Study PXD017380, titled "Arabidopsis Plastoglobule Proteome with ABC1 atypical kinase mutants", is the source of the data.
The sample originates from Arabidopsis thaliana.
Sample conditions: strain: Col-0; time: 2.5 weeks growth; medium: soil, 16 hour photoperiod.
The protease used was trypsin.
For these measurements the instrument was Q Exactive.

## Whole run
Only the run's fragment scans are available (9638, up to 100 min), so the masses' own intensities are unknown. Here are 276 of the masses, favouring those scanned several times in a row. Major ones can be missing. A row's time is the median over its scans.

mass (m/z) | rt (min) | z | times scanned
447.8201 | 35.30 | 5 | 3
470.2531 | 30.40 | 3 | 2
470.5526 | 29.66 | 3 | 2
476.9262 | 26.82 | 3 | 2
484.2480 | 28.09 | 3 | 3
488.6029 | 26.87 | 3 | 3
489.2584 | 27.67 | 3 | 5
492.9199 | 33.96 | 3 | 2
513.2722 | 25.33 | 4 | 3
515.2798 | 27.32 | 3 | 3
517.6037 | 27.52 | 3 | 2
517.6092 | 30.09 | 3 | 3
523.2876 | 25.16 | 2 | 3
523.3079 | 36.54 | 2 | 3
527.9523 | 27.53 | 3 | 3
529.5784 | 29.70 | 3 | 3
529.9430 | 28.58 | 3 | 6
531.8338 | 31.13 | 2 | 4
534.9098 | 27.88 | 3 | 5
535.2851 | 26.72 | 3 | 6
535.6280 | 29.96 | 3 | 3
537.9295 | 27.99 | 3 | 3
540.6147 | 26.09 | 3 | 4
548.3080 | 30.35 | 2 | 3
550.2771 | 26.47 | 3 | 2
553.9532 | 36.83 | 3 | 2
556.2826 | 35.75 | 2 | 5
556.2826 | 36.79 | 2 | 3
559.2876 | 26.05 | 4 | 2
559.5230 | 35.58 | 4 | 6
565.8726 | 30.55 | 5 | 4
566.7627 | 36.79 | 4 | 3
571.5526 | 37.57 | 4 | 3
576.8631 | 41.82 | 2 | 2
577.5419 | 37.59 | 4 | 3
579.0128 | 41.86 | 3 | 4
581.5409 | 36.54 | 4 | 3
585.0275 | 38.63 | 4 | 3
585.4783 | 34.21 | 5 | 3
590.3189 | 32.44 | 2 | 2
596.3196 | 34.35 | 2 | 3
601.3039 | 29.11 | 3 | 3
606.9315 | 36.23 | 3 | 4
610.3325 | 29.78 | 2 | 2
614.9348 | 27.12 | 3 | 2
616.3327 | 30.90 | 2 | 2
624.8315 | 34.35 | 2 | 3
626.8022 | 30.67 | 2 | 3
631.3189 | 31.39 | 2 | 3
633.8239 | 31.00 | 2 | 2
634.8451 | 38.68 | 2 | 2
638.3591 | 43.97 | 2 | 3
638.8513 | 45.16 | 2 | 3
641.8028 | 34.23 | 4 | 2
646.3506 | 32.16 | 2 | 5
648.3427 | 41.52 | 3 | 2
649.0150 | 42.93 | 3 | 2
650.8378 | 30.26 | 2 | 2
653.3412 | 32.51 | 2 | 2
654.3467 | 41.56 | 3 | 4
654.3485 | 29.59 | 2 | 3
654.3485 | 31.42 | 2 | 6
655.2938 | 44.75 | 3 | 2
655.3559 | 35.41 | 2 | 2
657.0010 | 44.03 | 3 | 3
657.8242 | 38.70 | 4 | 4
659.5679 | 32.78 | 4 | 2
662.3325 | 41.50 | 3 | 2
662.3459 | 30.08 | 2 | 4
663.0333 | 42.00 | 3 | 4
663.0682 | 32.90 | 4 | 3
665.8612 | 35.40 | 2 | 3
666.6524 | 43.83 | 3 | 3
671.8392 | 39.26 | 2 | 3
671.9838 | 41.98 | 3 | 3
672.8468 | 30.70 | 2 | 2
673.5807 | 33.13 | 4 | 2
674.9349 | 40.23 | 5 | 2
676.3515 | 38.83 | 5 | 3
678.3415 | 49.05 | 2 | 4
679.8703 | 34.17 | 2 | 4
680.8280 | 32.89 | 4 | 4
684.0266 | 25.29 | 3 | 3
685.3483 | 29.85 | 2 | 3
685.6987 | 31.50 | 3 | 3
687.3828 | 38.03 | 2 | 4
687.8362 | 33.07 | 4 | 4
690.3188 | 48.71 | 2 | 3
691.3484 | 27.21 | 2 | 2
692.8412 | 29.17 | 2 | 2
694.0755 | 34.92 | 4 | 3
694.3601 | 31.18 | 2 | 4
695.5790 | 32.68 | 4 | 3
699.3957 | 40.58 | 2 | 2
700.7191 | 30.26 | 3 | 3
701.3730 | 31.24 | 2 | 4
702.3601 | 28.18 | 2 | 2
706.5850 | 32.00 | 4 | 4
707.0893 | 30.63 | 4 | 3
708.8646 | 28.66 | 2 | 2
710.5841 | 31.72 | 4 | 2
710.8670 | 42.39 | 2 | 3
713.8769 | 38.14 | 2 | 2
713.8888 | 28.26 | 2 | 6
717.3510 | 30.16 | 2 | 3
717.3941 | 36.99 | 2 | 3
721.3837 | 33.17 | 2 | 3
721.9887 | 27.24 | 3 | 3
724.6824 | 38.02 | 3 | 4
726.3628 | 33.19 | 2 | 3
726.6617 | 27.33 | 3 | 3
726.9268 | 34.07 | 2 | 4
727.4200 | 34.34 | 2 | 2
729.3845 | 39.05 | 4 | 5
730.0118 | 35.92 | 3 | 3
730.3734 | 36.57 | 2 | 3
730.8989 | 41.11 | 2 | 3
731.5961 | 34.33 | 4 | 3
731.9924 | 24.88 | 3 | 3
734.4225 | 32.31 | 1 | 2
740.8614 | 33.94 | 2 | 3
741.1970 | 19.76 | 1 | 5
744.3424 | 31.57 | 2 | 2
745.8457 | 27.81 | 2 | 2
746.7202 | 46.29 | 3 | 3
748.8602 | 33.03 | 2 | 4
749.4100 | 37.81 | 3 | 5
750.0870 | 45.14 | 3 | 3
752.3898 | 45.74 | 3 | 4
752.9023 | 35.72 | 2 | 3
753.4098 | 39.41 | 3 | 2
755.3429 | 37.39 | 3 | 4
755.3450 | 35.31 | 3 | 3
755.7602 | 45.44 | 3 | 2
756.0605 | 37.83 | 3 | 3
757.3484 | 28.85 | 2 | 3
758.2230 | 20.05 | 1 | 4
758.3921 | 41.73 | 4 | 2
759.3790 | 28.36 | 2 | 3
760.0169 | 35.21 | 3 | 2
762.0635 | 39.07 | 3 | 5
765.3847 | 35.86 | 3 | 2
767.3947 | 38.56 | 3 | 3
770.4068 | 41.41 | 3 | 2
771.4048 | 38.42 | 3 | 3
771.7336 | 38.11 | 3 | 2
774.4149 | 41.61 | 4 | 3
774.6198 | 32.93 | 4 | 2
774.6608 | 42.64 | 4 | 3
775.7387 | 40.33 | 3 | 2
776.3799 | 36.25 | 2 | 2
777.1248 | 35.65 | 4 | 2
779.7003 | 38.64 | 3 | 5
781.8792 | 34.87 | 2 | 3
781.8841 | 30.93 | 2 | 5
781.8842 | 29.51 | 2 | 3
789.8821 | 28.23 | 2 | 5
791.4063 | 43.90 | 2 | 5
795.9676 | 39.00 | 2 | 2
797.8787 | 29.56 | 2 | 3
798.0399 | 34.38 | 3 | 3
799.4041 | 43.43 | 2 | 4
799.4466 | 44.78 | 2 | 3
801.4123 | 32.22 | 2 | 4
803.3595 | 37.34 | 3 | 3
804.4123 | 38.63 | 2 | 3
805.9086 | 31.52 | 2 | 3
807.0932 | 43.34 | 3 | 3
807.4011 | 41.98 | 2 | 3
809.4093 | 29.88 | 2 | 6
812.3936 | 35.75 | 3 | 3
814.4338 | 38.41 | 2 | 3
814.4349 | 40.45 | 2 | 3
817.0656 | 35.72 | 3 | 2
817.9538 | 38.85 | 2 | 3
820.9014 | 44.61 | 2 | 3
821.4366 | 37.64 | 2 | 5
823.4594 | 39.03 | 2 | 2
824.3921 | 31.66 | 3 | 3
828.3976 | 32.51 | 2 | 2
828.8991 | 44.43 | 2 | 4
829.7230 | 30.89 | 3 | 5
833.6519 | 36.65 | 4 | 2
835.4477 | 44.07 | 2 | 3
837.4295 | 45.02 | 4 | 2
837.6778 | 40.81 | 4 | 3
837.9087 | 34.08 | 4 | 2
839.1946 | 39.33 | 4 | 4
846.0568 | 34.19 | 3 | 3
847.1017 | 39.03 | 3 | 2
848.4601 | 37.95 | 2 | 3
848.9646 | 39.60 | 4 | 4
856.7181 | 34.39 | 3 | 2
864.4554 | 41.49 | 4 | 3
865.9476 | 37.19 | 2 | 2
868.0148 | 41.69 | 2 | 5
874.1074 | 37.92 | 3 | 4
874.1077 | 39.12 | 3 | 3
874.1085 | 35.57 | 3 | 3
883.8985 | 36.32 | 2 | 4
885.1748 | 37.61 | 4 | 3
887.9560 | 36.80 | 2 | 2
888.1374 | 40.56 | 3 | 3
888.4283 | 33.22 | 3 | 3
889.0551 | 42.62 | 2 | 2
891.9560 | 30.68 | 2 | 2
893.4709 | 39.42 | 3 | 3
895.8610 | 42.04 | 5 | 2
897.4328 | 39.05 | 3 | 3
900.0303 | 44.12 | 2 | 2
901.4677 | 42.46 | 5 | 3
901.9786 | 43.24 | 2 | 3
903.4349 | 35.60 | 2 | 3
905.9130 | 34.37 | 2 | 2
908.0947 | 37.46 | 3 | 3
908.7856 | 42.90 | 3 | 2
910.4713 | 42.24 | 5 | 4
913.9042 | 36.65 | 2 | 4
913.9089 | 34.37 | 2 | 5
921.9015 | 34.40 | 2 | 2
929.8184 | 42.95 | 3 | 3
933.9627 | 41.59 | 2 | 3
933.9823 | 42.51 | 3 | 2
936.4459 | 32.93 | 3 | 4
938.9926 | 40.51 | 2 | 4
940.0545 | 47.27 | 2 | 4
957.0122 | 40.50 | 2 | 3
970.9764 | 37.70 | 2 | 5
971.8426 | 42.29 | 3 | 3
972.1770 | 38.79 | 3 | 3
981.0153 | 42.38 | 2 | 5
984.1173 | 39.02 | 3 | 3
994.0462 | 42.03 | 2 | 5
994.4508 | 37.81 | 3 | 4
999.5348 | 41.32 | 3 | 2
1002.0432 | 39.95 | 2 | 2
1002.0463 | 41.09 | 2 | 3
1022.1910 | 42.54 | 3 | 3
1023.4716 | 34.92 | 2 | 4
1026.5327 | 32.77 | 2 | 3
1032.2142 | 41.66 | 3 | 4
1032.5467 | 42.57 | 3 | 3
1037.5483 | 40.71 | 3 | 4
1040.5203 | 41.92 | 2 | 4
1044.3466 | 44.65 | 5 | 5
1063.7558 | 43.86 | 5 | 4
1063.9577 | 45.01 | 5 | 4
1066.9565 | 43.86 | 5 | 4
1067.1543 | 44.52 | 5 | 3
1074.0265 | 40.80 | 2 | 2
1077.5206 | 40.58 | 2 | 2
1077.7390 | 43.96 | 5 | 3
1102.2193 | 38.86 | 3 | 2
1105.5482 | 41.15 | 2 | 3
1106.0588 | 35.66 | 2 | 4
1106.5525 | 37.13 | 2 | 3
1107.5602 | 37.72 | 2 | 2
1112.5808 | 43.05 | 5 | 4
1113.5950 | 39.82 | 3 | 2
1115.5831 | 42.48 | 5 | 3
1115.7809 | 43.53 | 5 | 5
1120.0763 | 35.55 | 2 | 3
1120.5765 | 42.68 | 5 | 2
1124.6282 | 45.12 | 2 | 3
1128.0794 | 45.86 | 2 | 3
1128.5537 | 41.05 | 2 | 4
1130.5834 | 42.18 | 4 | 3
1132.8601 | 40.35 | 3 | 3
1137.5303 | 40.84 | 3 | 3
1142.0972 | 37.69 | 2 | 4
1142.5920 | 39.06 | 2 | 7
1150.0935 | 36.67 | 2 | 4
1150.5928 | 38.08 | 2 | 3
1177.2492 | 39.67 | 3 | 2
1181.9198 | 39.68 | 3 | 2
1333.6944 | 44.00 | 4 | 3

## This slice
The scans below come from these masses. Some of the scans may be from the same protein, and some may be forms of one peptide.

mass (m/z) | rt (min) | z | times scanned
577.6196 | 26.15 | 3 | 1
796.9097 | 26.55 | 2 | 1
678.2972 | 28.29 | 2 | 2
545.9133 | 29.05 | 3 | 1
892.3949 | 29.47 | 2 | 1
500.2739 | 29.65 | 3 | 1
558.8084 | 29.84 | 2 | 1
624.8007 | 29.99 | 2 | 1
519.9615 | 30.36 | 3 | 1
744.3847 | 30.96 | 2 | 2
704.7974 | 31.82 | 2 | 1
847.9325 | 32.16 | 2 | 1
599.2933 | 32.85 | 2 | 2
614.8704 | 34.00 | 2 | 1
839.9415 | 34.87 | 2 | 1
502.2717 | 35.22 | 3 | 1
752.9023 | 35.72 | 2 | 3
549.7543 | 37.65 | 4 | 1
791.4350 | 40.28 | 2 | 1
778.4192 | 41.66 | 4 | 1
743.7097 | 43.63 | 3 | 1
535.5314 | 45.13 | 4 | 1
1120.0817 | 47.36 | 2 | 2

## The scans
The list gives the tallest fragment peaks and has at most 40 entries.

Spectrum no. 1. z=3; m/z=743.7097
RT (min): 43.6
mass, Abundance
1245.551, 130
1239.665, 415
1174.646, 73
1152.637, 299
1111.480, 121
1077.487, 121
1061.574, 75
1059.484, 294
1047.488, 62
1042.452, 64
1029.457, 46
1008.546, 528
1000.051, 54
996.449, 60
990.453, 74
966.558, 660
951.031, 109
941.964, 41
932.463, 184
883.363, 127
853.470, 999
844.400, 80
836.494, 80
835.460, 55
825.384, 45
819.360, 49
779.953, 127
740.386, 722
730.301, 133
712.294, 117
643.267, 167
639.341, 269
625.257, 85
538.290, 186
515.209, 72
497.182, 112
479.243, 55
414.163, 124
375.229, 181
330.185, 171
Ion assignments:
y3	375.229
y4	538.290
y5	639.341
y6	740.386
y7	853.470
y8	966.558
y9	1152.637
y10	1239.665
b9	990.453
b10	1077.487
y7-18	835.460
y16-18^2	932.463
b3-18	330.185
b8-18	844.400
b10-18	1059.484
b11-18	1245.551
int PSDN	414.163
int PSDNT	515.209
int PSDNTQ	643.267
Best candidate: FSLPSDNTQSWLLTTYLDK, 90%
Protein: Probable plastid-lipid-associated protein 1, chloroplastic (PAP1, O81439)

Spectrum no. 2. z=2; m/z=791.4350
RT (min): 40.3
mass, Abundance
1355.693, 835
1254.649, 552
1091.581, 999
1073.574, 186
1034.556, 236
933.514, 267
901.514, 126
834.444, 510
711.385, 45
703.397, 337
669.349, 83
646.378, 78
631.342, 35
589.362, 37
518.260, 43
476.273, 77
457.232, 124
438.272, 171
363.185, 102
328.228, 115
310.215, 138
Ion assignments:
y3	363.185
y4	476.273
y5	589.362
y6	646.378
y7	703.397
y8	834.444
y9	933.514
y10	1034.556
y11	1091.581
y12	1254.649
y13	1355.693
b3	328.228
y11-18	1073.574
y13-18^2	669.349
b3-18	310.215
b6-18	631.342
Best candidate: LITYGTVMGGLLSEK, 99%
Protein: hypothetical protein (AT9943_LOCUS7852, A0A7G2EEC1)

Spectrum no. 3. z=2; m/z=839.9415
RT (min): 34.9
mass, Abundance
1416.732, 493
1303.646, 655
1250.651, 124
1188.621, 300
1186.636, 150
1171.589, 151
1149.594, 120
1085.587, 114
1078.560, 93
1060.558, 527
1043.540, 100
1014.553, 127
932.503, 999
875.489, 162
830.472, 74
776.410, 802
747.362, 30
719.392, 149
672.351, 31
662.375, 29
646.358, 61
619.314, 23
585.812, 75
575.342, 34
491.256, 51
Ion assignments:
y5	575.342
y6	662.375
y7	719.392
y8	776.410
y9	875.489
y10	932.503
y11	1060.558
y12	1188.621
y13	1303.646
y14	1416.732
b4	491.256
b5	619.314
b6	747.362
y11-17	1043.540
y12-17	1171.589
y12-18^2	585.812
Best candidate: YVLDQQGVGGSMIGVR, 90%
Protein: hypothetical protein (AT9943_LOCUS7852, A0A7G2EEC1)

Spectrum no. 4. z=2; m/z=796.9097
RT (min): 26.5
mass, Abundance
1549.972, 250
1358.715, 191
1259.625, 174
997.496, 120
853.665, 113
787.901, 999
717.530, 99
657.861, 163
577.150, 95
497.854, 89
Ion assignments:
y9	997.496
y11	1259.625
y12	1358.715
precursor-18^2	787.901
Best candidate: HPVYVSQGSYTNIK, 60% or something else, 40%
Protein: 2-C-methyl-D-erythritol 4-phosphate cytidylyltransferase, chloroplastic (ISPD, P69834), if the peptide is right

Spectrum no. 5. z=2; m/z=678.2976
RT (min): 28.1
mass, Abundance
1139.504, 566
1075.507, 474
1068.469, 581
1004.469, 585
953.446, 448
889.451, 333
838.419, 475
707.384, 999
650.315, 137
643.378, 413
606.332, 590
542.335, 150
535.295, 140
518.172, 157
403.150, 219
Ion assignments:
y5	535.295
y6	606.332
y7	707.384
y8	838.419
y9	953.446
y10	1068.469
y11	1139.504
b4	403.150
b5	518.172
y6-64	542.335
y7-64	643.378
y9-64	889.451
y10-64	1004.469
y11-64	1075.507
Best candidate: DTADDMTAM[Oxidation]VAAK, 99%
Protein: Arginase 2, chloroplastic/mitochondrial (ARGAH2, Q9ZPF5)

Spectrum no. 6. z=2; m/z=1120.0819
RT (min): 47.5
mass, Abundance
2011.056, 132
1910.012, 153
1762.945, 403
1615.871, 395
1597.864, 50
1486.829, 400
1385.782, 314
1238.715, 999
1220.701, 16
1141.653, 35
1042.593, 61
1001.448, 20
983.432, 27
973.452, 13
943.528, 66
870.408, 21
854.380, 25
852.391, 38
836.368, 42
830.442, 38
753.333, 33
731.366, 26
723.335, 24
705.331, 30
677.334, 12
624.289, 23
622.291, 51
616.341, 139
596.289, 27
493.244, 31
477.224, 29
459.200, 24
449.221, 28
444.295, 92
Ion assignments:
y4	444.295
y6	616.341
y7	731.366
y8	830.442
y9	943.528
y10	1042.593
y11	1141.653
y12	1238.715
y13	1385.782
y14	1486.829
y15	1615.871
y16	1762.945
y17	1910.012
y18	2011.056
b4	477.224
b5	624.289
b6	753.333
b7	854.380
b8	1001.448
y12-18	1220.701
y15-18	1597.864
b7-18	836.368
b8-18	983.432
a4	449.221
a5	596.289
a8	973.452
int PTFF	493.244
int PTFFE	622.291
int PTFFET	723.335
Best candidate: MPTFFETFPVVLVDGDGIVR, 99%
Protein: Photosystem II CP47 reaction center protein (psbB, P56777)

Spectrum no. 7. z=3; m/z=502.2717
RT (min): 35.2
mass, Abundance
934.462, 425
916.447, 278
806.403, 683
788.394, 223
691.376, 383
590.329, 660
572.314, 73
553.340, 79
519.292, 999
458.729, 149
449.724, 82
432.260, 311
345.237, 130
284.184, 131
Ion assignments:
y4	432.260
y5	519.292
y6	590.329
y7	691.376
y8	806.403
y9	934.462
y6-18	572.314
y8-18	788.394
y9-18	916.447
y9-18^2	458.729
b6-18	553.340
Best candidate: GLLTSVQDTASSVAR, 90%
Protein: Probable plastid-lipid-associated protein 1, chloroplastic (PAP1, O81439) (or a close relative)

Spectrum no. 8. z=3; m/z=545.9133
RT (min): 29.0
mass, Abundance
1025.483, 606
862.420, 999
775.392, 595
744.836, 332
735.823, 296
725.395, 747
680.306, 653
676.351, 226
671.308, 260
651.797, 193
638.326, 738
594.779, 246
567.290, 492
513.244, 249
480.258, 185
Ion assignments:
y4	480.258
y5	567.290
y6	638.326
y7	775.392
y8	862.420
y9	1025.483
y9^2	513.244
y10^2	594.779
y11^2	651.797
y12^2	680.306
y13^2	744.836
y12-18^2	671.308
y13-18^2	735.823
Best candidate: FEGNYYSHASSFAR, 99%
Protein: Arginase 2, chloroplastic/mitochondrial (ARGAH2, Q9ZPF5)

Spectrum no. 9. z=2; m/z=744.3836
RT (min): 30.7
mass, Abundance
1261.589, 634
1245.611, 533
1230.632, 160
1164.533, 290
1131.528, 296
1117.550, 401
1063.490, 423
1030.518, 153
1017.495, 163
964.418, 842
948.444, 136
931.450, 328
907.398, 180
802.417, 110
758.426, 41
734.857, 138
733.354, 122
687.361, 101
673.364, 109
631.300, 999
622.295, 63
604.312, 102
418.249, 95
Ion assignments:
y4	418.249
y6	604.312
y7	733.354
y8	907.398
y9	964.418
y10	1063.490
y11	1164.533
y12	1261.589
y12^2	631.300
y12-18^2	622.295
Best candidate: LLPTVGC[+71.0371]EADAATR, 90%
Protein: N-acyl-aliphatic-L-amino acid amidohydrolase (F20D10.340, Q9SZM2)

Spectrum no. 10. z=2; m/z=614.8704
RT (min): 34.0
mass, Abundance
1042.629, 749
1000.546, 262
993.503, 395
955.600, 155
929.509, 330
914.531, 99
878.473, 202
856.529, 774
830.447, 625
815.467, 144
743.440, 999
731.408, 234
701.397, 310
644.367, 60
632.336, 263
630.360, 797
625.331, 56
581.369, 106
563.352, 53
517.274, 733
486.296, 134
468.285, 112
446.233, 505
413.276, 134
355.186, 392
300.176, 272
Ion assignments:
y5	446.233
y6	517.274
y7	630.360
y8	743.440
y9	856.529
y10	955.600
y11	1042.629
b5	486.296
b5-18	468.285
b6-18	581.369
int SVIL	413.276
Best candidate: SVSVILLAGGQGK, 99%
Protein: 2-C-methyl-D-erythritol 4-phosphate cytidylyltransferase, chloroplastic (ISPD, P69834)

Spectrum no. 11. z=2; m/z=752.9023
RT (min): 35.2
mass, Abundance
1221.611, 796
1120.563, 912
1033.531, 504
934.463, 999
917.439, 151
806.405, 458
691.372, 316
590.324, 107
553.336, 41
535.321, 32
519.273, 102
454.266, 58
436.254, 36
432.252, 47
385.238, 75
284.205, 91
The same neutral mass as scan 7, in a different charge state and at about the same time. The peaks in common include that scan's y4, y6, y7, y8 and y9.
Ion assignments:
y4	432.252
y6	590.324
y7	691.372
y8	806.405
y9	934.463
y10	1033.531
y11	1120.563
y12	1221.611
y9-17	917.439
b5-18	454.266
b6-18	553.336
Best candidate: GLLTSVQDTASSVAR, 99%
Protein: Probable plastid-lipid-associated protein 1, chloroplastic (PAP1, O81439) (or a close relative)

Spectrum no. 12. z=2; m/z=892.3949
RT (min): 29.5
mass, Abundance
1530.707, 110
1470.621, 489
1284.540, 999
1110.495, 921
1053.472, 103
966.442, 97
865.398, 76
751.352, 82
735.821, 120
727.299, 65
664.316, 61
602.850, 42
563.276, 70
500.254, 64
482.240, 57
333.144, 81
Ion assignments:
y5	563.276
y6	664.316
y7	751.352
y8	865.398
y9	966.442
y10	1053.472
y11	1110.495
y12	1284.540
y13	1470.621
y13^2	735.821
b4	500.254
y13-17^2	727.299
b4-18	482.240
Best candidate: EAIWC[+71.0371]GSTNSTTEEGK, 90%
Protein: Arginase 2, chloroplastic/mitochondrial (ARGAH2, Q9ZPF5)

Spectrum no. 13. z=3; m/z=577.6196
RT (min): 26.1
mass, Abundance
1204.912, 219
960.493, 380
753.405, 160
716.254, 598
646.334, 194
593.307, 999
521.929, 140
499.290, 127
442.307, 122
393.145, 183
Ion assignments:
y5	646.334
y8	960.493
y10^2	593.307
Best candidate: EESTVPQEGKPSWTR, 60% or something else, 40%
Protein: Histidine biosynthesis bifunctional protein hisIE, chloroplastic (HISN2, O82768), if the peptide is right

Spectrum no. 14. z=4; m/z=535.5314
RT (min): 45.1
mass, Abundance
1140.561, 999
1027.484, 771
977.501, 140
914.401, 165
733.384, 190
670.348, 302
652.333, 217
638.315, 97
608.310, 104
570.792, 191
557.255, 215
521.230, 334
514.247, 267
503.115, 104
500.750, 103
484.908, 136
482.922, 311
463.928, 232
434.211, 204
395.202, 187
Ion assignments: -
Best candidate: none found

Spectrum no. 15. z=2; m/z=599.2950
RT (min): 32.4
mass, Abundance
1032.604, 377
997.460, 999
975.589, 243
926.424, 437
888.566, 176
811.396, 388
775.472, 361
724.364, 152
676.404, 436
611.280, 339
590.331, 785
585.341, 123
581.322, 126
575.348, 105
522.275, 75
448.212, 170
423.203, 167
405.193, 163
Ion assignments:
y4	448.212
y5	611.280
y6	724.364
y7	811.396
y8	926.424
y9	997.460
Best candidate: SLADSLYGTDR, 99%
Protein: Probable plastid-lipid-associated protein 1, chloroplastic (PAP1, O81439)

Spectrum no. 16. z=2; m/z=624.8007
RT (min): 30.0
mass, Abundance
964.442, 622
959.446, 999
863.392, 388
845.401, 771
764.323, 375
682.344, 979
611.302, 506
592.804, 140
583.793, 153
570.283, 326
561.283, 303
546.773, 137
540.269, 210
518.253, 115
Ion assignments:
y4	540.269
y5	611.302
y6	682.344
y7	845.401
y8	959.446
Best candidate: AAFNYAATEYK, 99%
Protein: REF/SRPP-like protein At1g67360 (At1g67360, Q9FYF7)

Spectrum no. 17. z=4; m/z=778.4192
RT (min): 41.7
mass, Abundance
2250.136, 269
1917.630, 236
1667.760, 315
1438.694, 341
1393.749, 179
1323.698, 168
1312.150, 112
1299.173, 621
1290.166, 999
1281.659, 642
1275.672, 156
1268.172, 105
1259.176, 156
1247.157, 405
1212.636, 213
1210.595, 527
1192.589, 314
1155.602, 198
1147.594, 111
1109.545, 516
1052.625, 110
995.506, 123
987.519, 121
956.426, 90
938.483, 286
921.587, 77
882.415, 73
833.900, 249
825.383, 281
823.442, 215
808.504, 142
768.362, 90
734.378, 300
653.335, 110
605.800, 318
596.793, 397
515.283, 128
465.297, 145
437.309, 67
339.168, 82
Ion assignments: -
Best candidate: unknown

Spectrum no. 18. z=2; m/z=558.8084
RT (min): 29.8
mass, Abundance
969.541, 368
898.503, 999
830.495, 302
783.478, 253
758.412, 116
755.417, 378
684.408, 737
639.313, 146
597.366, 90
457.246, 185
Ion assignments:
y6	684.408
y7	783.478
y8	898.503
y9	969.541
Best candidate: FADVSSIHLK, 99%
Protein: Uricase (At2g26230, O04420)

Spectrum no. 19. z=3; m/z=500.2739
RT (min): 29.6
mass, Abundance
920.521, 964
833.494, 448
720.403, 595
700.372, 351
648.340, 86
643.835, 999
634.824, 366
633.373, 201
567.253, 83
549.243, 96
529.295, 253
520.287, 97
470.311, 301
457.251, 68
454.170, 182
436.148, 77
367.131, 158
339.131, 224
Ion assignments:
y4	470.311
y5	633.373
y6	720.403
y7	833.494
y8	920.521
y9^2	529.295
y12^2	643.835
y13^2	700.372
y9-18^2	520.287
y12-18^2	634.824
Best candidate: VIGGDHSISYPVVR, 99%
Protein: Arginase 2, chloroplastic/mitochondrial (ARGAH2, Q9ZPF5) (or a close relative)

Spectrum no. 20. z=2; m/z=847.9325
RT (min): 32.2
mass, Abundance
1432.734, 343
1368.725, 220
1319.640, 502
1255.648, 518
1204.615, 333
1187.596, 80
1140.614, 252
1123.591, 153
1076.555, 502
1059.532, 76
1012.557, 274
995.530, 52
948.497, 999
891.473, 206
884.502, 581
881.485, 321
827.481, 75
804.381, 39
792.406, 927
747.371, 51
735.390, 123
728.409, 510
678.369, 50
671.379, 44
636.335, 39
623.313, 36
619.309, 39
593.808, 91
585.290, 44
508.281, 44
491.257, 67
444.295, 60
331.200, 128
Compared with scan 3, this peptide measures about 15.98 Da heavier. Shared peaks include that scan's b4, b5 and b6. Moved by the same mass: that scan's y6 to 678.369, y7 to 735.390, y8 to 792.406, y9 to 891.473, y10 to 948.497.
Ion assignments:
y4	444.295
y6	678.369
y7	735.390
y8	792.406
y9	891.473
y10	948.497
y11	1076.555
y12	1204.615
y13	1319.640
y14	1432.734
b4	491.257
b5	619.309
b6	747.371
b7	804.381
y8-64	728.409
y9-64	827.481
y10-64	884.502
y11-64	1012.557
y11-17	1059.532
y12-64	1140.614
y12-17	1187.596
y12-18^2	593.808
y13-64	1255.648
y14-64	1368.725
Best candidate: YVLDQQGVGGSM[Oxidation]IGVR, 99%
Protein: hypothetical protein (AT9943_LOCUS7852, A0A7G2EEC1)

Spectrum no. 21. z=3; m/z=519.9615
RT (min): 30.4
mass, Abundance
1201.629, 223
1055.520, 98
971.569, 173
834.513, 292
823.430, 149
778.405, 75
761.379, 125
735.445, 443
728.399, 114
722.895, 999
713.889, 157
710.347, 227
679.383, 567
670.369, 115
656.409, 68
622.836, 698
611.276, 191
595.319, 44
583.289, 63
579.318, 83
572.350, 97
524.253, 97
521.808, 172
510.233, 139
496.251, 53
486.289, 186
Ion assignments:
y6	735.445
y7	834.513
y8	971.569
y8^2	486.289
y9^2	521.808
y10^2	579.318
y11^2	622.836
y12^2	679.383
y13^2	722.895
b8	823.430
y12-18^2	670.369
y13-18^2	713.889
Best candidate: LSLSDAHVLSYKPK, 99%
Protein: Photosynthetic NDH subunit of subcomplex B 2, chloroplastic (PNSB2, Q94AQ8)

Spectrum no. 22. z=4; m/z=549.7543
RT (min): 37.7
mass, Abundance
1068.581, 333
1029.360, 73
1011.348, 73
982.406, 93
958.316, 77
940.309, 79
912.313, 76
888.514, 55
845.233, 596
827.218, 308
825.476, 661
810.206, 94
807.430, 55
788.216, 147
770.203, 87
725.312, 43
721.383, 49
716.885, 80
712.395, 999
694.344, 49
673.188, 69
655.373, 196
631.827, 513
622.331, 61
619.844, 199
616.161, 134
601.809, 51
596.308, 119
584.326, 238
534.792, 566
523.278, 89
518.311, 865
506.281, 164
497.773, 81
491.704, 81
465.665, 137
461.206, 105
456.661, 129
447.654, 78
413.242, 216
Ion assignments:
y4	518.311
y5	655.373
y6	712.395
y7	825.476
y7^2	413.242
y8^2	506.281
y9	1068.581
y9^2	534.792
y10^2	584.326
y11^2	619.844
b6	616.161
b7	673.188
b8	788.216
b9	845.233
b10	958.316
b11	1029.360
y8-17^2	497.773
b8-18	770.203
b9-18	827.218
b10-18	940.309
b11-18	1011.348
Best candidate: AGSM[Oxidation]DNGDGIAVGWLGHPVFR + an aluminium ion in place of three protons (+23.958 Da) (site open), 90%
Protein: Photosystem II CP47 reaction center protein (psbB, P56777)

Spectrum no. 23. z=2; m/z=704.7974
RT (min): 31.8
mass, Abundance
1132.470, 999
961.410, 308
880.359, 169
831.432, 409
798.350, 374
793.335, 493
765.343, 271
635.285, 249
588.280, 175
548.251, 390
Against scan 8, the neutral mass is about 227.14 Da lighter. Shifted by that mass: scan 8's y7 to 548.251 (y5 here), y8 to 635.285 (y6 here), y9 to 798.350 (y7 here).
Ion assignments:
y5	548.251
y6	635.285
y7	798.350
y8	961.410
y10	1132.470
Best candidate: FEGNYYSHASSF, 90%
Protein: Arginase 2, chloroplastic/mitochondrial (ARGAH2, Q9ZPF5)

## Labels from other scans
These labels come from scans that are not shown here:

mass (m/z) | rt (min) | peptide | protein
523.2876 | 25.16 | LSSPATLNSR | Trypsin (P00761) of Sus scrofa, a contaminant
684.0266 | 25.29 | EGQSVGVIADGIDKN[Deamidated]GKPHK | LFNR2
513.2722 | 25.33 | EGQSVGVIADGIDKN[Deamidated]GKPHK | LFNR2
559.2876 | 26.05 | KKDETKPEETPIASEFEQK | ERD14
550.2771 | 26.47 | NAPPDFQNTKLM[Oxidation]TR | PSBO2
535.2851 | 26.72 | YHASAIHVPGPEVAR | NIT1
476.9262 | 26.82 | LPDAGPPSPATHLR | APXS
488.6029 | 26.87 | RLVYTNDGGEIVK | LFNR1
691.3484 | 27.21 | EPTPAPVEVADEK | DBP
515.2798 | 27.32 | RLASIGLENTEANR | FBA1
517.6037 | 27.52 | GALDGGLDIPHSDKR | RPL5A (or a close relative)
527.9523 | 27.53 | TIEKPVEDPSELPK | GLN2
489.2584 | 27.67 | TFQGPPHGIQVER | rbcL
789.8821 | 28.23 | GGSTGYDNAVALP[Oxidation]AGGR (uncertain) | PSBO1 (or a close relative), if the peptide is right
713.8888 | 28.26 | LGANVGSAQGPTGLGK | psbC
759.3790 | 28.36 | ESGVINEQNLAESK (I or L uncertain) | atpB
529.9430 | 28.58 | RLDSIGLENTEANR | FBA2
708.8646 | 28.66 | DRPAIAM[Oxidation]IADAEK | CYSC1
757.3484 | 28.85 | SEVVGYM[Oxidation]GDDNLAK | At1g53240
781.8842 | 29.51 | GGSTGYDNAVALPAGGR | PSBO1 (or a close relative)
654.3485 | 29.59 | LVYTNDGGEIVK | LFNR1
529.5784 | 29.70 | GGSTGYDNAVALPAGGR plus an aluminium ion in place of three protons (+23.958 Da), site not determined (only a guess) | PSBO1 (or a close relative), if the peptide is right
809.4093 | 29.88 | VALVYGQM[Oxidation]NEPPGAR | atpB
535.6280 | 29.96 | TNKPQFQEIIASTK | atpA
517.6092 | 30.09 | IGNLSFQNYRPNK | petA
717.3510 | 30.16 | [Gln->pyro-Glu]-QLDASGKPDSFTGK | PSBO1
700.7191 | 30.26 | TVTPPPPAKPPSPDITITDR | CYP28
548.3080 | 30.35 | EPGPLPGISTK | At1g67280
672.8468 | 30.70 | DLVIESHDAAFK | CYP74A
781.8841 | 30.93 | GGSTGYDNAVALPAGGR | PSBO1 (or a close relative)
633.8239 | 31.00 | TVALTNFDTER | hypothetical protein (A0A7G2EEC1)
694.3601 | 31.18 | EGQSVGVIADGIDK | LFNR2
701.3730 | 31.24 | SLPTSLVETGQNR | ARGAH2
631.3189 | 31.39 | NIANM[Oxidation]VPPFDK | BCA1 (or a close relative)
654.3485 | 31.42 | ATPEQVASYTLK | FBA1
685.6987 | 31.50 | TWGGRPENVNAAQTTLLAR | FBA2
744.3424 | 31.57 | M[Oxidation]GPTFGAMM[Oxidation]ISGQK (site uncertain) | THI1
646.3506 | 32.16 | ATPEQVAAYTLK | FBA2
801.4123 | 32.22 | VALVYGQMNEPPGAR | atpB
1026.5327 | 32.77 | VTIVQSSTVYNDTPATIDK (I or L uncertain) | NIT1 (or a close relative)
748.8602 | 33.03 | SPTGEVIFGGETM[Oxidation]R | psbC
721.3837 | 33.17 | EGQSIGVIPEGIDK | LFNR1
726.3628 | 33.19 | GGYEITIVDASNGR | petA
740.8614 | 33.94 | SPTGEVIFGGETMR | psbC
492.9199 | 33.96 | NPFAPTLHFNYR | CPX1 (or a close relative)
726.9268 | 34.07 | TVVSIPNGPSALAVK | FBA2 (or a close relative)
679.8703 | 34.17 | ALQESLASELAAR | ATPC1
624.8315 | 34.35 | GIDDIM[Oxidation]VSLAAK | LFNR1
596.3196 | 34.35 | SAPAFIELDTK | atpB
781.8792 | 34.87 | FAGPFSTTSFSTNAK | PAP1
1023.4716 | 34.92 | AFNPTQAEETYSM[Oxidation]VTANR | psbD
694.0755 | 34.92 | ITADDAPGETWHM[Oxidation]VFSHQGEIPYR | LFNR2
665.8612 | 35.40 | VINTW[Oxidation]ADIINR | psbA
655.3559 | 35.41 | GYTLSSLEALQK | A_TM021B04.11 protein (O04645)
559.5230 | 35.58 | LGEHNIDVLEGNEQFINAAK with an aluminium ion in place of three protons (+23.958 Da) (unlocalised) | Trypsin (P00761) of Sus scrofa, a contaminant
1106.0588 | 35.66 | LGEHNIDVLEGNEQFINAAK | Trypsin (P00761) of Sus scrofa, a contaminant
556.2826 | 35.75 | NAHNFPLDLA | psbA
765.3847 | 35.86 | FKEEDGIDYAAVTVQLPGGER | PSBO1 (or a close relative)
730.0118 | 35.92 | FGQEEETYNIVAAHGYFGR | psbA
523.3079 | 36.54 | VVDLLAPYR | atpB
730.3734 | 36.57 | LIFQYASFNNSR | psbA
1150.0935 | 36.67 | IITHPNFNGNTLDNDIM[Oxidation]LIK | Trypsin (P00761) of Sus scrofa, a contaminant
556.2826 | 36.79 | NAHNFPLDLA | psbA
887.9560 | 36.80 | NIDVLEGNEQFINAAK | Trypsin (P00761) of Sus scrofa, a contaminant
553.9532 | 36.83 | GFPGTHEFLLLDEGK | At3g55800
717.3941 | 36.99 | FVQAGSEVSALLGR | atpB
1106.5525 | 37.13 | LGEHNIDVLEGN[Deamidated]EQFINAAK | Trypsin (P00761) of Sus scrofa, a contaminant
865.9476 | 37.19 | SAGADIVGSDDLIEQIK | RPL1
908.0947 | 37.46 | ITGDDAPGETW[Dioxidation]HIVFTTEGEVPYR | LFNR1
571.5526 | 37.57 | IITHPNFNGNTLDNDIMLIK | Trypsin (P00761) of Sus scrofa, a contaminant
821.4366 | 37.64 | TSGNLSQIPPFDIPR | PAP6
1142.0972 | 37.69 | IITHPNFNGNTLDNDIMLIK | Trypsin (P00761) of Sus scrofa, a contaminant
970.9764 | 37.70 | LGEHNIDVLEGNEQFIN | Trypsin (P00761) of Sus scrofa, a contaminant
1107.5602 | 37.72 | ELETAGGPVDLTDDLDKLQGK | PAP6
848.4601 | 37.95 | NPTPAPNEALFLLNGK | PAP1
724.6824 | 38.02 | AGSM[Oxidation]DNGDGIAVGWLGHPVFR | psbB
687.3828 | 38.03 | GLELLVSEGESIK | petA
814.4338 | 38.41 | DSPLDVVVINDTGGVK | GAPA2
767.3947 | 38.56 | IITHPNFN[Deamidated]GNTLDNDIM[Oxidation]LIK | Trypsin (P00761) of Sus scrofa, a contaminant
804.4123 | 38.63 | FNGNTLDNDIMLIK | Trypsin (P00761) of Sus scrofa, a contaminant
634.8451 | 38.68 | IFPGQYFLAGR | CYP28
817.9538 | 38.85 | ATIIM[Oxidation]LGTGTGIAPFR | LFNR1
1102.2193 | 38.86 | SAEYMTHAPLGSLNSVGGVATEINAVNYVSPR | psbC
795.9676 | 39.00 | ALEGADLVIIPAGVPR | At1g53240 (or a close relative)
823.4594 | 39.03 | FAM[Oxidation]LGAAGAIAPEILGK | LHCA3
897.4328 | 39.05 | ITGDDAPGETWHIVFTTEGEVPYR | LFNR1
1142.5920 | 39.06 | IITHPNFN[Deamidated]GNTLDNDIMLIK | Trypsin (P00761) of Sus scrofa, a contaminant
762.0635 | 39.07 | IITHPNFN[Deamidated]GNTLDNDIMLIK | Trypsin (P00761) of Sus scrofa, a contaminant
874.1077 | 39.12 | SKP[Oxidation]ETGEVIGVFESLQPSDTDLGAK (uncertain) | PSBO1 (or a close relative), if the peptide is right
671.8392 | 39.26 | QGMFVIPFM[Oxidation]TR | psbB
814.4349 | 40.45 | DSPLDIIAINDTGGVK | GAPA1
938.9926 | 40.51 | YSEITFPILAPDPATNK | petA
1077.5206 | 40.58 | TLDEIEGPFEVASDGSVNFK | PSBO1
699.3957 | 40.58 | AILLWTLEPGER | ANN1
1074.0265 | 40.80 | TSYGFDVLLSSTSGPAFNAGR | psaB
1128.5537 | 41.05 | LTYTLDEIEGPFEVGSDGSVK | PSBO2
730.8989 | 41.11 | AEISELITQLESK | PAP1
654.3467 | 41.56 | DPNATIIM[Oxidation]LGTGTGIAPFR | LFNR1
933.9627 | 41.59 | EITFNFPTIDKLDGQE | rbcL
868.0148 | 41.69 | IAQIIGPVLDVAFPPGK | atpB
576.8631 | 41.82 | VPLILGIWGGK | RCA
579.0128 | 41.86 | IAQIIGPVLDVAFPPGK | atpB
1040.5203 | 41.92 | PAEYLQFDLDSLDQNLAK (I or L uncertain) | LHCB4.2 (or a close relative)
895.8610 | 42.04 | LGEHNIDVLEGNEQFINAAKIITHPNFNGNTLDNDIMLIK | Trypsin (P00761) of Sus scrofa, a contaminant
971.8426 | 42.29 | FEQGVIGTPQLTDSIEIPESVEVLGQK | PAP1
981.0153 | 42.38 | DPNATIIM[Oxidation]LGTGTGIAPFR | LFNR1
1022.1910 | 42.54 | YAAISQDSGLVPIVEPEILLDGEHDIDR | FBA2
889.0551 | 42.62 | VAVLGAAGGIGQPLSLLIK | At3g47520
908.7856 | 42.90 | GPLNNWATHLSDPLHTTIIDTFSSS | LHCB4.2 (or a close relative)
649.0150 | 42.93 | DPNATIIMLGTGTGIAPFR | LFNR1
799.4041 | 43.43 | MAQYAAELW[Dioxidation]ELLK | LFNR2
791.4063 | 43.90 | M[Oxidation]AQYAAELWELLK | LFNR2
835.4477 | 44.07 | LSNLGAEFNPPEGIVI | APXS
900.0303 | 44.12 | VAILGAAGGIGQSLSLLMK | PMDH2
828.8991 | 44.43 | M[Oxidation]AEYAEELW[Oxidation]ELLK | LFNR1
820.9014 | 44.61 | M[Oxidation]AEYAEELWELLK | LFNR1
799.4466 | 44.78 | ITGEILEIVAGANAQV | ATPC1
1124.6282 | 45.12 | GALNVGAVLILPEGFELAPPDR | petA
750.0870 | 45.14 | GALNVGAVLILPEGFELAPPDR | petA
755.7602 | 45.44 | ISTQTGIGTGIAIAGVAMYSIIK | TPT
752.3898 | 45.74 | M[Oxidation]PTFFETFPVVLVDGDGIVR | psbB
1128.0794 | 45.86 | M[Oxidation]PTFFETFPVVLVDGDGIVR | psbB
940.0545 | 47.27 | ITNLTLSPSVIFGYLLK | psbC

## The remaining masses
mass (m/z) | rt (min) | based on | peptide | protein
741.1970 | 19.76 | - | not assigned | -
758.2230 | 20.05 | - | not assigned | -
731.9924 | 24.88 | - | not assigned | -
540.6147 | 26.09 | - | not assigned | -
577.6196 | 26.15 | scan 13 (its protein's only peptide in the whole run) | EESTVPQEGKPSWTR (uncertain) | HISN2, if the peptide is right (rests on one peptide)
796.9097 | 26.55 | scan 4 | HPVYVSQGSYTNIK (uncertain) | ISPD, if the peptide is right
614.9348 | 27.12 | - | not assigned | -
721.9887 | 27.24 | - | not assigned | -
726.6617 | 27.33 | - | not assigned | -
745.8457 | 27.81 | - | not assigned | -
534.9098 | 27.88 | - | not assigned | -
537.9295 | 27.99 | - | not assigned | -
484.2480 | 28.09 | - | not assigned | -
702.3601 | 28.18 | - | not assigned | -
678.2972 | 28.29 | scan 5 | DTADDMTAM[Oxidation]VAAK | ARGAH2
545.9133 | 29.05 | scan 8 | FEGNYYSHASSFAR | ARGAH2
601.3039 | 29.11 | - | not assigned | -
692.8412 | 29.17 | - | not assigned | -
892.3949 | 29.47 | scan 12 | EAIWC[+71.0371]GSTNSTTEEGK | ARGAH2
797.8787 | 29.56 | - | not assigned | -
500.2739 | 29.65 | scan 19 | VIGGDHSISYPVVR | ARGAH2 (or a close relative)
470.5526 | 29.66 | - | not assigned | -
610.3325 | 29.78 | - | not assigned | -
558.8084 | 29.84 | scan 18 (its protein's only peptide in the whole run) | FADVSSIHLK | At2g26230 (rests on one peptide)
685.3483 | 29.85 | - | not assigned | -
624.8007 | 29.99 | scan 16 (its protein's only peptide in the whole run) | AAFNYAATEYK | At1g67360 (rests on one peptide)
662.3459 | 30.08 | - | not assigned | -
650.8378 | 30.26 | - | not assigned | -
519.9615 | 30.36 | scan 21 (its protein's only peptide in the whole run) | LSLSDAHVLSYKPK | PNSB2 (rests on one peptide)
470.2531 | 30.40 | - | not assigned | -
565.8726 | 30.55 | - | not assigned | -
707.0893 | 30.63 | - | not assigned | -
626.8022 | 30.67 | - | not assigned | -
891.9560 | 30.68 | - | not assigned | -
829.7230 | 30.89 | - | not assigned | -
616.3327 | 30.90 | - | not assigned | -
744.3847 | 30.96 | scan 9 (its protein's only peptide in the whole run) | LLPTVGC[+71.0371]EADAATR | F20D10.340 (rests on one peptide)
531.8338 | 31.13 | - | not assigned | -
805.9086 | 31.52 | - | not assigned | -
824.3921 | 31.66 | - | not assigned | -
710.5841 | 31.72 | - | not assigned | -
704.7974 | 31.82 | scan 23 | FEGNYYSHASSF | ARGAH2
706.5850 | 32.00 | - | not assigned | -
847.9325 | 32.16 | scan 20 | YVLDQQGVGGSM[Oxidation]IGVR | hypothetical protein (A0A7G2EEC1)
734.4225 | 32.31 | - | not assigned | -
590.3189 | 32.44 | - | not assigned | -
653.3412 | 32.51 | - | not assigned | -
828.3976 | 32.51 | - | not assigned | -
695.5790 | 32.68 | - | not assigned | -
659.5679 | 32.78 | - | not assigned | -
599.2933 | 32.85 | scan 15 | SLADSLYGTDR | PAP1
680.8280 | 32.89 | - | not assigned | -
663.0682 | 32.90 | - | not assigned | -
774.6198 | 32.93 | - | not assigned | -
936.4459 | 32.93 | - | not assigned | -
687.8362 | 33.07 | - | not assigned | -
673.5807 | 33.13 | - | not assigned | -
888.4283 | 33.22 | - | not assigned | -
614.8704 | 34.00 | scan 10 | SVSVILLAGGQGK | ISPD
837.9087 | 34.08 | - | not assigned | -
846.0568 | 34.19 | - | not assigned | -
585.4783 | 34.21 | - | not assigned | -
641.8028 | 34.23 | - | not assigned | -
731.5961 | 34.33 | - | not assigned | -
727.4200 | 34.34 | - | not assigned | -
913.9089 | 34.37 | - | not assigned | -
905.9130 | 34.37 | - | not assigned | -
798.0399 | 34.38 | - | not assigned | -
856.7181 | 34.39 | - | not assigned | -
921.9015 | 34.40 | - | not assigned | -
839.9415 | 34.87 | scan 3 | YVLDQQGVGGSMIGVR | hypothetical protein (A0A7G2EEC1)
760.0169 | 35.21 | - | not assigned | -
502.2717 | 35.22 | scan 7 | GLLTSVQDTASSVAR | PAP1 (or a close relative)
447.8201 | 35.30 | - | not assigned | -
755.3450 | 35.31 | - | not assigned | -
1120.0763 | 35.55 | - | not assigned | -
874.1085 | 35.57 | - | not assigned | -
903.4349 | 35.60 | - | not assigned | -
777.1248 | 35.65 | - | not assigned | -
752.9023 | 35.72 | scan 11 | GLLTSVQDTASSVAR | PAP1 (or a close relative)
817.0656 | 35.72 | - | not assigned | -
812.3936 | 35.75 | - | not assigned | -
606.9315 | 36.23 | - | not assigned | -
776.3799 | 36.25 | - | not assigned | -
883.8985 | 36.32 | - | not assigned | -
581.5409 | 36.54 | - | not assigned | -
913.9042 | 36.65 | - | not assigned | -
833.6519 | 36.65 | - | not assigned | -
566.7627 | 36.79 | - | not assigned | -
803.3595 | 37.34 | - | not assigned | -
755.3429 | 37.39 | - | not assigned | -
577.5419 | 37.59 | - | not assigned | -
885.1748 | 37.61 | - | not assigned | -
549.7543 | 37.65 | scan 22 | AGSM[Oxidation]DNGDGIAVGWLGHPVFR plus an aluminium ion in place of three protons (+23.958 Da), site not determined | psbB
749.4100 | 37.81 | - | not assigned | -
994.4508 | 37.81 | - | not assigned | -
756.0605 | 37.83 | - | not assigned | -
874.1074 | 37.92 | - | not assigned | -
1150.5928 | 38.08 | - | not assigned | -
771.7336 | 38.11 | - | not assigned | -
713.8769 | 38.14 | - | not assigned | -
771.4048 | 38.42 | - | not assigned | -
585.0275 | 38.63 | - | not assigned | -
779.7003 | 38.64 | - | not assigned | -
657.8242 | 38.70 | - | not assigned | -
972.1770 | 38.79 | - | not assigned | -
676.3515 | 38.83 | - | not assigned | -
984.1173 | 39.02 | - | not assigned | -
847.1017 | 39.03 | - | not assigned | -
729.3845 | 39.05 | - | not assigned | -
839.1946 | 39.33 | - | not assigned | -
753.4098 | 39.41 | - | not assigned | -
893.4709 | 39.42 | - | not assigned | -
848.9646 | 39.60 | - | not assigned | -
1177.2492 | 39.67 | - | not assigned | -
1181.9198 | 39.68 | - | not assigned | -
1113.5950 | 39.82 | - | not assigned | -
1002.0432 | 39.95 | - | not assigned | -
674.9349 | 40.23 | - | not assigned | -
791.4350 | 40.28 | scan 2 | LITYGTVMGGLLSEK | hypothetical protein (A0A7G2EEC1)
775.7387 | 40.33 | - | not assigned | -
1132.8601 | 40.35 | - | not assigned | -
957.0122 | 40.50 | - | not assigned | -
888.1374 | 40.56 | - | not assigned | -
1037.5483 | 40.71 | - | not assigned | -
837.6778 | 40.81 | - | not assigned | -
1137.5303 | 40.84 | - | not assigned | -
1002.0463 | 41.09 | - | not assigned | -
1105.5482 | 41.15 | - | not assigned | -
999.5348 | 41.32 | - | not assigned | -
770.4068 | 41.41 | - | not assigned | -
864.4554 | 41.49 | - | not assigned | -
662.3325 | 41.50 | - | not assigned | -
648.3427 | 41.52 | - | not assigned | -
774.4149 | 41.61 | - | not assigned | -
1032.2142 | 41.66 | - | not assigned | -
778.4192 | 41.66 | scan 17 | not assigned | -
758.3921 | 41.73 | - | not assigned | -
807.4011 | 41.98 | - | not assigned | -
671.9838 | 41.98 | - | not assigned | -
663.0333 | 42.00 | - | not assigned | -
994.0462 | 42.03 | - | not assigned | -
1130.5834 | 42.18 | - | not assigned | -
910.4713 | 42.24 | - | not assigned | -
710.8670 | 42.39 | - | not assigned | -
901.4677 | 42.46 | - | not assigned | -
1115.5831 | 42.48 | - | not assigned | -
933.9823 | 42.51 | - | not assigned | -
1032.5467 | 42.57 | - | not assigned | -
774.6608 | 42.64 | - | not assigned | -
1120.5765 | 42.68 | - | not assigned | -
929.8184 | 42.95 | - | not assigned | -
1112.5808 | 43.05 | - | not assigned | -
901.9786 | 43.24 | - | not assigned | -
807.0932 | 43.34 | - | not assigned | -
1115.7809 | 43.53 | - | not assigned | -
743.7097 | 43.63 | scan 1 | FSLPSDNTQSWLLTTYLDK | PAP1
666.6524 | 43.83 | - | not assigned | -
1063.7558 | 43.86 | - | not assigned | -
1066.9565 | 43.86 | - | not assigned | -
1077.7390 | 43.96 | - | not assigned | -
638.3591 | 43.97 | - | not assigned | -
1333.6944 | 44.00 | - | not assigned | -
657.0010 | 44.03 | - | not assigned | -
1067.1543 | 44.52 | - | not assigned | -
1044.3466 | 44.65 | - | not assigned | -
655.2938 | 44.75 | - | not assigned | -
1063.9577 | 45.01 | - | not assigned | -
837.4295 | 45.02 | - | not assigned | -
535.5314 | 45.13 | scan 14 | not assigned | -
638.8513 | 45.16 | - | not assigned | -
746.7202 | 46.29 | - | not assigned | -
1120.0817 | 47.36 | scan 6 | MPTFFETFPVVLVDGDGIVR | psbB
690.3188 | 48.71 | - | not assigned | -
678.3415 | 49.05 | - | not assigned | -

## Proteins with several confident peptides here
- Scans 1, 7, 11 and 15: 3 peptides of Probable plastid-lipid-associated protein 1, chloroplastic (PAP1, O81439). These scans cover residues 97-107, 251-265 and 275-293 of its 318 residues. 1 of the peptides could also come from a close relative.
- Scans 2, 3 and 20: 2 peptides of hypothetical protein (AT9943_LOCUS7852, A0A7G2EEC1). These scans cover residues 244-258 and 319-334 of its 2252 residues.
- Scans 5, 8, 12, 19 and 23: 5 peptides of Arginase 2, chloroplastic/mitochondrial (ARGAH2, Q9ZPF5). These scans cover residues 93-108, 158-171, 196-209 and 321-333 of its 344 residues. 1 of the peptides could also come from a close relative.
- Scans 6 and 22: 2 peptides of Photosystem II CP47 reaction center protein (psbB, P56777). These scans cover residues 327-347 and 359-378 of its 508 residues.